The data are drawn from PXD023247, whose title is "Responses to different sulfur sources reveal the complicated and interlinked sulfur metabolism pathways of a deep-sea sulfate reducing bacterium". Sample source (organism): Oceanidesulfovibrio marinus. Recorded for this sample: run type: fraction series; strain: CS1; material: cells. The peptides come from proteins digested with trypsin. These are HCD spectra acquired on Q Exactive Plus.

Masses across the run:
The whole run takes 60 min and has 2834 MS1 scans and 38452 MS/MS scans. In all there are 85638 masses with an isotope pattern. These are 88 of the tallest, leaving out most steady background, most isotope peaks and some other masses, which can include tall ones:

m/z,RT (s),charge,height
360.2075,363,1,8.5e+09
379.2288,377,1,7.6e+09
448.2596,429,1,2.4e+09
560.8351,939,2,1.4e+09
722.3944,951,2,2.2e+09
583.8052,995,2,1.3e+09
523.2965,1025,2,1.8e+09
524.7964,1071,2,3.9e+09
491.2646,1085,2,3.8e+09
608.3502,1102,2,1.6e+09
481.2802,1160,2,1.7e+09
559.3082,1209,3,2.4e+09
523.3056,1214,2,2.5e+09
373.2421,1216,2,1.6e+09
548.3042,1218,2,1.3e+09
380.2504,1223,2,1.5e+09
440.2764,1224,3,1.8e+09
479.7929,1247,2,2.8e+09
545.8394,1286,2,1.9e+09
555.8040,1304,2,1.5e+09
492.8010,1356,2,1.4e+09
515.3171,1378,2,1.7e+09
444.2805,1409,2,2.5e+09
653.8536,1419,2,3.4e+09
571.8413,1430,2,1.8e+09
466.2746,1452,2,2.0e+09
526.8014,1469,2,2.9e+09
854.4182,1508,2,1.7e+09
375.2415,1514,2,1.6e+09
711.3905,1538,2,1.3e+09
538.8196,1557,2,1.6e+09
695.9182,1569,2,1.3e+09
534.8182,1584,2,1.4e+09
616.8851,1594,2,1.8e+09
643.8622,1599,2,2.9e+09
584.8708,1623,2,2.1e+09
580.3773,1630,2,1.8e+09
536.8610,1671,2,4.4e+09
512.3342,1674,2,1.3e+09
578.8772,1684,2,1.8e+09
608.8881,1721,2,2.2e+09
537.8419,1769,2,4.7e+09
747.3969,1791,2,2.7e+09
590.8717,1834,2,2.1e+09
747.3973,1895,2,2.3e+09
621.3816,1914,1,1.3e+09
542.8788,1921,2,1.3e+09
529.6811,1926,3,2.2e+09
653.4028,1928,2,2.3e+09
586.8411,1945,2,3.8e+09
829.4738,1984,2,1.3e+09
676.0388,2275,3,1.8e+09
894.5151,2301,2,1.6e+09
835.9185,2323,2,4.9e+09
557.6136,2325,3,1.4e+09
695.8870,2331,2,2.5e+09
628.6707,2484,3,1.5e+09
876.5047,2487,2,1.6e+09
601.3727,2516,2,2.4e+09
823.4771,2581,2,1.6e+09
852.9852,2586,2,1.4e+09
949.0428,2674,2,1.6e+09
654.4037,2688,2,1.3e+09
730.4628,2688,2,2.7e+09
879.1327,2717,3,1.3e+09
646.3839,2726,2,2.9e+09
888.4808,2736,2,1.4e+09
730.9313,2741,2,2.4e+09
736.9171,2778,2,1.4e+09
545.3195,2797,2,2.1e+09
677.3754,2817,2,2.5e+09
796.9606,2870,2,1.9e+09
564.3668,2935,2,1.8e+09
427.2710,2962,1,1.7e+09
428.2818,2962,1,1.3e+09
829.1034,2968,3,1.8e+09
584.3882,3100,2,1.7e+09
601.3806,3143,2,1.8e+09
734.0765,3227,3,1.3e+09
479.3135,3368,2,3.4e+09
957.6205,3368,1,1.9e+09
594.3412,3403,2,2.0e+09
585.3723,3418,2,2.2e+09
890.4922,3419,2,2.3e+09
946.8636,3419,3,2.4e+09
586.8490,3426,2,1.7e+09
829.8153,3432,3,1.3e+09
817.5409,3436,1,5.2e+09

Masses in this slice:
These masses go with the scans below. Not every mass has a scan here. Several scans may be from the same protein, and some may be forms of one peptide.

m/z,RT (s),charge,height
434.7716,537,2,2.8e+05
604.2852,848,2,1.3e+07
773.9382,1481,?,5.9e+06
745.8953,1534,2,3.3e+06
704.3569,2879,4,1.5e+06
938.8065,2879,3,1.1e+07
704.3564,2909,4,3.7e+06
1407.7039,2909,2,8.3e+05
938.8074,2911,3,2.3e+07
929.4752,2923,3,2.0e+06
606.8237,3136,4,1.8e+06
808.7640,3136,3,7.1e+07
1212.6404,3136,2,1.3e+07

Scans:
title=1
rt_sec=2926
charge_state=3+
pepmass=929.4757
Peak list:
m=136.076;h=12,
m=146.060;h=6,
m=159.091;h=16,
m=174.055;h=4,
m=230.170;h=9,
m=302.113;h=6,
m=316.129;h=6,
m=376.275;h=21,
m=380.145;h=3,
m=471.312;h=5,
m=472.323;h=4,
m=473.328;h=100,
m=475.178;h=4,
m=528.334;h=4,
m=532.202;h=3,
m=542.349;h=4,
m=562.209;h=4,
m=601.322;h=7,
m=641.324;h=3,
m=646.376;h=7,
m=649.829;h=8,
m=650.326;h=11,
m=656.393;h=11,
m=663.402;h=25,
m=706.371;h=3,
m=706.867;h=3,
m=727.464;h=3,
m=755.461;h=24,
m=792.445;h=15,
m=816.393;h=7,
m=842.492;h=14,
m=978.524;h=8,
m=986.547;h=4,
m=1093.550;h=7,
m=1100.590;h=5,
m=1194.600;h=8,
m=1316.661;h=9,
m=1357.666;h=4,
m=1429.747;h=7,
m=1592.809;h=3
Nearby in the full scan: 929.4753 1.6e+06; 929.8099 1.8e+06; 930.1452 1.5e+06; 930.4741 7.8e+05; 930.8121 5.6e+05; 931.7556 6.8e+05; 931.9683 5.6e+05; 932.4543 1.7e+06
Fragment ions: y1 (376.275) | y2 (473.328) | y3 (663.402) | y4 (792.445) | y5 (978.524) | y6 (1093.550) | y7 (1194.600) | y8 (1357.666) | b2 (471.312) | b3 (542.349) | b4 (656.393) | b5 (755.461) | b6 (842.492) | b8 (986.547) | b9 (1100.590) | b11 (1316.661) | b12 (1429.747) | b13 (1592.809) | y3-NH3 (646.376) | a5 (727.464) | DW internal (302.113) | WE internal (316.129) | YTD internal (380.145) | TDWE internal (532.202) | Imm-Y (136.076) | Imm-W (159.091) | tag ion (230.170)
Best candidate: (+229.16)-LQANVSSGNTDLYTDWEW(+3.99)PK(+229.16)
Certainty: highly likely, 90%
Other candidates: none

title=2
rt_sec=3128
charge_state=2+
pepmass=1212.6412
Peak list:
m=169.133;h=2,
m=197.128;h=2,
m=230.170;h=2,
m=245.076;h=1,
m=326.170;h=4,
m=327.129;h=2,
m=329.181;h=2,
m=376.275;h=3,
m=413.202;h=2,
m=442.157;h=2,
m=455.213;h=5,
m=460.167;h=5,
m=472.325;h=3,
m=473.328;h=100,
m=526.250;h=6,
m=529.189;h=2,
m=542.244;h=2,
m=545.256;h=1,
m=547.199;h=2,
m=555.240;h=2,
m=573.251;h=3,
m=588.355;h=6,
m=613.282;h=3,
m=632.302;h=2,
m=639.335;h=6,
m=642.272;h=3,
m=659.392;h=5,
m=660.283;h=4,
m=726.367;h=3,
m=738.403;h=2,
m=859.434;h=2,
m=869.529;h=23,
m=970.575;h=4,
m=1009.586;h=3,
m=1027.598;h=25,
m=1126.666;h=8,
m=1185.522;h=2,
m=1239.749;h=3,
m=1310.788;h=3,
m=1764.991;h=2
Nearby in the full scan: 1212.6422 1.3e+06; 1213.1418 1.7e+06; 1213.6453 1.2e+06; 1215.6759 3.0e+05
Fragment ions: y1 (376.275) | y2 (473.328) | y3 (588.355) | y4 (659.392) | y6 (869.529) | y7 (970.575) | y8 (1027.598) | y9 (1126.666) | y10 (1239.749) | y11 (1310.788) | y15 (1764.991) | b2 (245.076) | b5 (460.167) | b6 (573.251) | b7 (660.283) | b12 (1185.522) | y8-H2O (1009.586) | b5-H2O (442.157) | b6-H2O (555.240) | b7-H2O (642.272) | a6 (545.256) | PV-CO internal (169.133) | PV internal (197.128) | PVE internal (326.170) | SGAL internal (329.181) | SPVE internal (413.202) | PVEE internal (455.213) | PVEEA internal (526.250) | PVEEAL internal (639.335) | tag ion (230.170)
Best candidate: DESGALSPVEEALVGTPIADPK(+229.16)
Certainty: almost certain, 99%
Other candidates: none

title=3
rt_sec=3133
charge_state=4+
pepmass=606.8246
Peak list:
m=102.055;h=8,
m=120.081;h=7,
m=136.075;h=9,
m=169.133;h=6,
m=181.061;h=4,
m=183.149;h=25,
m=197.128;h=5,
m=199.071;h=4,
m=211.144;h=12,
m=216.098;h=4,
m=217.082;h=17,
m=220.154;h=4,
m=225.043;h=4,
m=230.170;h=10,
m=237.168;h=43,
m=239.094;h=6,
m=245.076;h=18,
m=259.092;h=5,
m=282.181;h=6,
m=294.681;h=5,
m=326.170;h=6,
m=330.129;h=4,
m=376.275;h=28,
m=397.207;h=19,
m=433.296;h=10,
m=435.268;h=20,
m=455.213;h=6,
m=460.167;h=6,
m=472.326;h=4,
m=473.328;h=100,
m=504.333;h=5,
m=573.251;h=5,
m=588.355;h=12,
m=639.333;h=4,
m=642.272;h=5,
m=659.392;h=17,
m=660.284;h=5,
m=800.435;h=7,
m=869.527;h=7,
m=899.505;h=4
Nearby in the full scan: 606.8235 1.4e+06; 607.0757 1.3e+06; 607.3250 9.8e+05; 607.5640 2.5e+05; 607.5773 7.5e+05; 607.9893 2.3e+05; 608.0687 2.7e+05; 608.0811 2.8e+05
Same neutral mass as scan 2, at another charge and at about the same time. The peaks in common include scan 2's b5, b6, b7, y1, y2, y3, y4 and y6.
Fragment ions: y1 (376.275) | y2 (473.328) | y2^2+ (237.168) | y3 (588.355) | y3^2+ (294.681) | y4 (659.392) | y6 (869.527) | y6^2+ (435.268) | b2 (245.076) | b5 (460.167) | b6 (573.251) | b7 (660.284) | b7-H2O (642.272) | a2 (217.082) | PV-CO internal (169.133) | PI-CO internal (183.149) | PV internal (197.128) | PI internal (211.144) | SGA internal (216.098) | EE internal (259.092) | PIA internal (282.181) | PVE internal (326.170) | EEA internal (330.129) | PIAD internal (397.207) | PVEE internal (455.213) | PVEEAL internal (639.333) | Imm-E (102.055) | tag ion (230.170)
Best candidate: DESGALSPVEEALVGTPIADPK(+229.16)
Certainty: highly likely, 90%
Other candidates: none

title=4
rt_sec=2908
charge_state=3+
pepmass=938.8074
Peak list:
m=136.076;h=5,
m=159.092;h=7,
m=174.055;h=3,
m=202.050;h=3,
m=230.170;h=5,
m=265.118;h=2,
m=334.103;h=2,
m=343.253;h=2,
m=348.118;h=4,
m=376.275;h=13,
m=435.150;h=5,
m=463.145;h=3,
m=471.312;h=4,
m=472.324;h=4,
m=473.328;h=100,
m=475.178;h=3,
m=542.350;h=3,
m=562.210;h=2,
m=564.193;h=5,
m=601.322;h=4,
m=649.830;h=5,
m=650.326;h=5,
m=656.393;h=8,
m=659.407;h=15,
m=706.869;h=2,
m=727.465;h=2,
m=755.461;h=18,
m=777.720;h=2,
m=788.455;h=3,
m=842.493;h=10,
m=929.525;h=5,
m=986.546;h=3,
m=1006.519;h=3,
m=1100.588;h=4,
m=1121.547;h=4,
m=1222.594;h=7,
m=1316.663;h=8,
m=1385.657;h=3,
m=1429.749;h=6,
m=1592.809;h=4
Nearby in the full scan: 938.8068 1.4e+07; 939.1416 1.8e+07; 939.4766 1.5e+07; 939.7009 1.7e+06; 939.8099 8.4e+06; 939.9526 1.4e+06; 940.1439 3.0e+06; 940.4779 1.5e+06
Against scan 1, this peptide measures about 28.00 Da heavier. Recurring here: that scan's b6, b8, b9, b11, b12, b13, y1 and y2. Moved by the same mass: that scan's y5 to 1006.519, y6 to 1121.547, y7 to 1222.594, y8 to 1385.657.
Fragment ions: y1 (376.275) | y2 (473.328) | y3 (659.407) | y4 (788.455) | y5 (1006.519) | y6 (1121.547) | y7 (1222.594) | y8 (1385.657) | b1 (343.253) | b2 (471.312) | b3 (542.350) | b4 (656.393) | b5 (755.461) | b6 (842.493) | b7 (929.525) | b8 (986.546) | b9 (1100.588) | b11 (1316.663) | b12 (1429.749) | b13 (1592.809) | a5 (727.465) | YT internal (265.118) | DW(+31.99) internal (334.103) | W(+31.99)E internal (348.118) | TDW(+31.99) internal (435.150) | DW(+31.99)E internal (463.145) | TDW(+31.99)E internal (564.193) | Imm-Y (136.076) | Imm-W (159.092) | tag ion (230.170)
Best candidate: (+229.16)-LQANVSSGNTDLYTDW(+31.99)EWPK(+229.16)
Certainty: highly likely, 90%
Other candidates: none

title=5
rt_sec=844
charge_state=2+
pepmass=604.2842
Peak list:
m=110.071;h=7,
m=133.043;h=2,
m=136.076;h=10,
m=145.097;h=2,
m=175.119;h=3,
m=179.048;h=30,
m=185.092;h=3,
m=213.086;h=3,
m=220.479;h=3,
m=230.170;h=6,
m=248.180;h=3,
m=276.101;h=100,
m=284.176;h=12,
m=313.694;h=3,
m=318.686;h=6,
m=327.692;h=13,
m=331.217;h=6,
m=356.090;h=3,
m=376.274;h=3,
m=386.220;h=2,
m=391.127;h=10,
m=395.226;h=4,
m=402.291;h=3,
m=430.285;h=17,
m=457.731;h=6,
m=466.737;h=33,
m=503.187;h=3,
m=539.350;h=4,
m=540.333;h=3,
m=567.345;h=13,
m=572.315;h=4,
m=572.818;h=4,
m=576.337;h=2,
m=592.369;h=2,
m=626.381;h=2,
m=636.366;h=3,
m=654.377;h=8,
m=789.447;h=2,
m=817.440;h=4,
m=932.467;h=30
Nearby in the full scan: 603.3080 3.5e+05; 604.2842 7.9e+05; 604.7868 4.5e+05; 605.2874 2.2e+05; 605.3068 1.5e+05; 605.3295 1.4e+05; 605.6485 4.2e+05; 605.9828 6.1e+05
Fragment ions: y1 (179.048) | y2 (276.101) | y3 (391.127) | b1 (331.217) | b2 (430.285) | b3 (567.345) | b4 (654.377) | b4^2+ (327.692) | b5 (817.440) | b6 (932.467) | b6^2+ (466.737) | b4-H2O (636.366) | b4-H2O^2+ (318.686) | b6-H2O^2+ (457.731) | a2 (402.291) | a3 (539.350) | a4 (626.381) | a5 (789.447) | DP-CO internal (185.092) | DP internal (213.086) | HSYD internal (503.187) | Imm-H (110.071) | Imm-C(cam) (133.043) | Imm-Y (136.076) | tag ion (230.170)
Best candidate: (+229.16)-TVHSYDPC(+57.02)
Certainty: almost certain, 99%
Other candidates: none

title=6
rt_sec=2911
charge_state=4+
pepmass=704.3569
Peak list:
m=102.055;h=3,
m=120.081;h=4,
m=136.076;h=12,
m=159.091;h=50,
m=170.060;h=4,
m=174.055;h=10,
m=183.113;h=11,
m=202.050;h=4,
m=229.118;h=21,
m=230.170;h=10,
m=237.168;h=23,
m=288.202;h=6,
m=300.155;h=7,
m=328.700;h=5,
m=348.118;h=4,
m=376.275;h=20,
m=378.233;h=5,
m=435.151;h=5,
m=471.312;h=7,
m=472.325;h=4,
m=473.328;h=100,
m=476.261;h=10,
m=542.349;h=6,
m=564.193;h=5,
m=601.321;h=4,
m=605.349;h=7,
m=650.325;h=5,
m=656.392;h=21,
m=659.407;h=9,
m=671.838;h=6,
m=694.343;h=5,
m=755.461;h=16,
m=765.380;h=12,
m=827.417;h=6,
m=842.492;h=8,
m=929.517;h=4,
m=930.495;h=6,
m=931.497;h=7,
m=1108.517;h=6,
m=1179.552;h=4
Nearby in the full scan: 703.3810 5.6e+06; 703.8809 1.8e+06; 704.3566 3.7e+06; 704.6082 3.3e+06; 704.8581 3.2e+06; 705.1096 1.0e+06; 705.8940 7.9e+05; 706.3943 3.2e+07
Fragment ions: y1 (376.275) | y2 (473.328) | y2^2+ (237.168) | y3 (659.407) | b2 (471.312) | b3 (542.349) | b4 (656.392) | b5 (755.461) | b6 (842.492) | b7 (929.517) | DL internal (229.118) | W(+31.99)E internal (348.118) | TDW(+31.99) internal (435.151) | TDW(+31.99)E internal (564.193) | Imm-E (102.055) | Imm-Y (136.076) | Imm-W (159.091) | tag ion (230.170)
Best candidate: (+229.16)-LQANVSSGNTDLYTDW(+31.99)EWPK(+229.16)
Certainty: less likely, 35%
Other candidates: none

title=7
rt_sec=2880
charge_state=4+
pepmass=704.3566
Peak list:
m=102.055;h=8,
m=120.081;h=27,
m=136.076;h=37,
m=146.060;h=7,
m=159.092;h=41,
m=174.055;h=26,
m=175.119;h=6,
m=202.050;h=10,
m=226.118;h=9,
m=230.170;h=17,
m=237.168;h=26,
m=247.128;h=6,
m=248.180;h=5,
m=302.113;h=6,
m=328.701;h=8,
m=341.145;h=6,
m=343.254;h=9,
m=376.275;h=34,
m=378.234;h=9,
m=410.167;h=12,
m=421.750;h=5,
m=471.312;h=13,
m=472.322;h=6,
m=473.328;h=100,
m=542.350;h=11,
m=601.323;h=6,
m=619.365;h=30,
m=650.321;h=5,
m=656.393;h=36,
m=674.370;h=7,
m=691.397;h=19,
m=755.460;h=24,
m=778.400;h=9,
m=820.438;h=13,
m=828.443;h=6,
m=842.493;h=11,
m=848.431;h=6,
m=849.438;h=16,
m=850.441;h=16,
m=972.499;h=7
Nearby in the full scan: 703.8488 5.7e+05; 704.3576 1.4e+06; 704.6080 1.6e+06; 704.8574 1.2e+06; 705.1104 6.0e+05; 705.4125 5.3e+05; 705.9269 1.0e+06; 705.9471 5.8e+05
Same neutral mass as scan 4, in a different charge state and at about the same time. A modification may sit on another residue here, which would move the fragments between the two sites. The peaks in common include that scan's b1, b2, b3, b4, b5, b6, y1 and y2.
Fragment ions: y1 (376.275) | y2 (473.328) | y2^2+ (237.168) | y3 (691.397) | y4 (820.438) | b1 (343.254) | b2 (471.312) | b3 (542.350) | b4 (656.393) | b5 (755.460) | b6 (842.493) | y3-NH3 (674.370) | DW internal (302.113) | Imm-E (102.055) | Imm-Y (136.076) | Imm-W (159.092) | tag ion (230.170)
Best candidate: (+229.16)-LQANVSSGNTDLYTDWEW(+31.99)PK(+229.16)
Certainty: highly likely, 90%
Other candidates: none

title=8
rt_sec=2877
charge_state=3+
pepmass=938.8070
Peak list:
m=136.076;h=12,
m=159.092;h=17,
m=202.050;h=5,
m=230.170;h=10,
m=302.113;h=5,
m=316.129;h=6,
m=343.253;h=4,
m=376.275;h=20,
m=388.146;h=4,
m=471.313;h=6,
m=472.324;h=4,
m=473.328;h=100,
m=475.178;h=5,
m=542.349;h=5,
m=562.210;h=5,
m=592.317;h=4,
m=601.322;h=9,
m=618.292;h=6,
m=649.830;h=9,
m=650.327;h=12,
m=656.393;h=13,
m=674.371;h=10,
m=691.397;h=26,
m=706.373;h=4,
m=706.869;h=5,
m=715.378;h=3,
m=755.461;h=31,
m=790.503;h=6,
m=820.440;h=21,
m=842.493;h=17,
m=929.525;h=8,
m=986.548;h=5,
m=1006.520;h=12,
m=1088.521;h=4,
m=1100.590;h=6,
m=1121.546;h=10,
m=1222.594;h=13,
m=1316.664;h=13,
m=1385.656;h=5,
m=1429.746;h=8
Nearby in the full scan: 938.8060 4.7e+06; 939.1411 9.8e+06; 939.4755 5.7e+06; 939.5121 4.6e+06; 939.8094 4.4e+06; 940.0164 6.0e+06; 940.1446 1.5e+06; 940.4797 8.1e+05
The same precursor as scan 4. A modification may sit on another residue here, which would move the fragments between the two sites. Shared peaks include that scan's b11, b12, y1, y2, y5, y6, y7 and y8.
Fragment ions: y1 (376.275) | y2 (473.328) | y3 (691.397) | y4 (820.440) | y5 (1006.520) | y6 (1121.546) | y7 (1222.594) | y8 (1385.656) | b1 (343.253) | b2 (471.313) | b3 (542.349) | b4 (656.393) | b5 (755.461) | b6 (842.493) | b7 (929.525) | b8 (986.548) | b9 (1100.590) | b11 (1316.664) | b12 (1429.746) | y3-NH3 (674.371) | DW internal (302.113) | WE internal (316.129) | GNTD internal (388.146) | Imm-Y (136.076) | Imm-W (159.092) | tag ion (230.170)
Best candidate: (+229.16)-LQANVSSGNTDLYTDWEW(+31.99)PK(+229.16)
Certainty: highly likely, 90%
Other candidates: none

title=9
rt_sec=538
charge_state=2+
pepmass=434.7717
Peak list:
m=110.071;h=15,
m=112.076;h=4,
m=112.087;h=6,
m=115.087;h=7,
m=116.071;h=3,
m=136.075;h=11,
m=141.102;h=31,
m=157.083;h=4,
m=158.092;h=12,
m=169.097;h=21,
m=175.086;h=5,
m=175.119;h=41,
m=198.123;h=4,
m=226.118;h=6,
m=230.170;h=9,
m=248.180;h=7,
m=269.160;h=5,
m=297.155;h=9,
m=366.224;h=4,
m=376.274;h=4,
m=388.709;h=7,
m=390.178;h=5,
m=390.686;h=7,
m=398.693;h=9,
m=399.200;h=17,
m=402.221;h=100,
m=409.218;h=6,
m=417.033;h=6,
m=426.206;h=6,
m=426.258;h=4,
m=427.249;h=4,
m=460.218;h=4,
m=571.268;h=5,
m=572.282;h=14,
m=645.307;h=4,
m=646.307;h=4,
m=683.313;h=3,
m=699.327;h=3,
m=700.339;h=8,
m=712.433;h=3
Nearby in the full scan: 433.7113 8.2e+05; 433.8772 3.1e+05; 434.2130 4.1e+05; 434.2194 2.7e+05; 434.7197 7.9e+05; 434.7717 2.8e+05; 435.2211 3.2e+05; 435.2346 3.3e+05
Fragment ions: y1 (175.119) | y6 (712.433) | y1-NH3 (158.092) | precursor-NH3^2+ (426.258) | Imm-R-NH3 (112.087)
Best candidate: RPVEVLR
Certainty: less likely, 35%
Other candidates: none

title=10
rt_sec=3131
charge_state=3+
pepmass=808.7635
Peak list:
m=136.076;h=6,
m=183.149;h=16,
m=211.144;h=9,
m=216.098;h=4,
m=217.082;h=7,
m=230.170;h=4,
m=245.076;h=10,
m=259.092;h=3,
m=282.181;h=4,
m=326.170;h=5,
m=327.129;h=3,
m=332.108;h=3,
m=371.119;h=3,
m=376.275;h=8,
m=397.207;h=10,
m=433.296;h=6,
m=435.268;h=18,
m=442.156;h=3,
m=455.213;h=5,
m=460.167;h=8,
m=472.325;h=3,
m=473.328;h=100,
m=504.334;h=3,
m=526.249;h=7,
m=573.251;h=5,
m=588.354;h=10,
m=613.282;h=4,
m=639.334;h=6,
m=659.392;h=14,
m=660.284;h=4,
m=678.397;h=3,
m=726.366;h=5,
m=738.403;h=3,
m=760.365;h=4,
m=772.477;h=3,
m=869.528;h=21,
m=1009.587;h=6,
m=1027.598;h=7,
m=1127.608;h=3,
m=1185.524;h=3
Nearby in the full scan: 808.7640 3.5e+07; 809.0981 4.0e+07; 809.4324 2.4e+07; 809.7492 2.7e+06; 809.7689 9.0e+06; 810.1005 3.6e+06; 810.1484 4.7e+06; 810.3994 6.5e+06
Same neutral mass as scan 3, at another charge and at about the same time. Recurring here: that scan's b6, b7, y1, y2, y3, y4, y6 and y6^2+.
Fragment ions: y1 (376.275) | y2 (473.328) | y3 (588.354) | y4 (659.392) | y5 (772.477) | y6 (869.528) | y6^2+ (435.268) | y8 (1027.598) | b2 (245.076) | b3 (332.108) | b5 (460.167) | b6 (573.251) | b7 (660.284) | b12 (1185.524) | y8-H2O (1009.587) | b4-H2O (371.119) | b5-H2O (442.156) | a2 (217.082) | PI-CO internal (183.149) | PI internal (211.144) | SGA internal (216.098) | EE internal (259.092) | PIA internal (282.181) | PVE internal (326.170) | PIAD internal (397.207) | PVEE internal (455.213) | PVEEA internal (526.249) | PVEEAL internal (639.334) | tag ion (230.170)
Best candidate: DESGALSPVEEALVGTPIADPK(+229.16)
Certainty: almost certain, 99%
Other candidates: none

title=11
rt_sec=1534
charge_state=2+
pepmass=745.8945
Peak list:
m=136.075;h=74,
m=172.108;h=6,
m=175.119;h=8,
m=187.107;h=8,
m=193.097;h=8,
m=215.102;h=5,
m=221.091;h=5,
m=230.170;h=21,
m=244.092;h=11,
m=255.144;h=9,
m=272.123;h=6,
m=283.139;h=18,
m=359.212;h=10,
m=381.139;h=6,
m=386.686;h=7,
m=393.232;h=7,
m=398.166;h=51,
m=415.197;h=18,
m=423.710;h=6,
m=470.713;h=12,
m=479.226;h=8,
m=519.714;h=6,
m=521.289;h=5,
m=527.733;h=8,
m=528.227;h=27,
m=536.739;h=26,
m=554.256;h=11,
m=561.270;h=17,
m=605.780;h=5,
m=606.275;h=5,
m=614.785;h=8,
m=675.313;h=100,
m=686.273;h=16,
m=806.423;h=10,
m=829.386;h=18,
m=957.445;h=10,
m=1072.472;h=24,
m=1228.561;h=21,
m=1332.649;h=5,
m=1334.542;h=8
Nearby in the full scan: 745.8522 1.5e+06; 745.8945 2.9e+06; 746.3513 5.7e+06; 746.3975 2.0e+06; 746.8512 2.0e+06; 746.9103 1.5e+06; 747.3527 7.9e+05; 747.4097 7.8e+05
Fragment ions: y1 (175.119) | b1 (359.212) | y2-NH3 (255.144) | tag ion (230.170)
Best candidate: (+229.16)-ESEGVGFVNAPR
Certainty: about even, 60%
Other candidates: none

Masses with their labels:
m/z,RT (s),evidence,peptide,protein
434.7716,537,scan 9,RPVEVLR (only a guess),"Periplasmic [NiFe] hydrogenase large subunit (A0A6P1ZIP9), if the peptide is right"
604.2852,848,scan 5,(+229.16)-TVHSYDPC(+57.02),Periplasmic [NiFe] hydrogenase large subunit (A0A6P1ZIP9)
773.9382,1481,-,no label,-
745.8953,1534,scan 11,(+229.16)-ESEGVGFVNAPR (uncertain),"Periplasmic [NiFe] hydrogenase large subunit (A0A6P1ZIP9), if the peptide is right"
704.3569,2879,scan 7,(+229.16)-LQANVSSGNTDLYTDWEW(+31.99)PK(+229.16),Periplasmic [NiFe] hydrogenase large subunit (A0A6P1ZIP9)
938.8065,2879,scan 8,(+229.16)-LQANVSSGNTDLYTDWEW(+31.99)PK(+229.16),Periplasmic [NiFe] hydrogenase large subunit (A0A6P1ZIP9)
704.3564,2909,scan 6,(+229.16)-LQANVSSGNTDLYTDW(+31.99)EWPK(+229.16) (only a guess),"Periplasmic [NiFe] hydrogenase large subunit (A0A6P1ZIP9), if the peptide is right"
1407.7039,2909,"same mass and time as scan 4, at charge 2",(+229.16)-LQANVSSGNTDLYTDW(+31.99)EWPK(+229.16),Periplasmic [NiFe] hydrogenase large subunit (A0A6P1ZIP9)
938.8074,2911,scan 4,(+229.16)-LQANVSSGNTDLYTDW(+31.99)EWPK(+229.16),Periplasmic [NiFe] hydrogenase large subunit (A0A6P1ZIP9)
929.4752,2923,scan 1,(+229.16)-LQANVSSGNTDLYTDWEW(+3.99)PK(+229.16),Periplasmic [NiFe] hydrogenase large subunit (A0A6P1ZIP9)
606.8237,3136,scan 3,DESGALSPVEEALVGTPIADPK(+229.16),Periplasmic [NiFe] hydrogenase large subunit (A0A6P1ZIP9)
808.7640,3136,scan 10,DESGALSPVEEALVGTPIADPK(+229.16),Periplasmic [NiFe] hydrogenase large subunit (A0A6P1ZIP9)
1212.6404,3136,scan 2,DESGALSPVEEALVGTPIADPK(+229.16),Periplasmic [NiFe] hydrogenase large subunit (A0A6P1ZIP9)

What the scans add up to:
- Scans 1, 2, 3, 4, 5, 7, 8 and 10: 3 peptides of Periplasmic [NiFe] hydrogenase large subunit (DQK91_07035, A0A6P1ZIP9). These scans cover residues 435-454, 497-518 and 526-533 of its 554 residues. Scans 6, 9 and 11 may belong here too.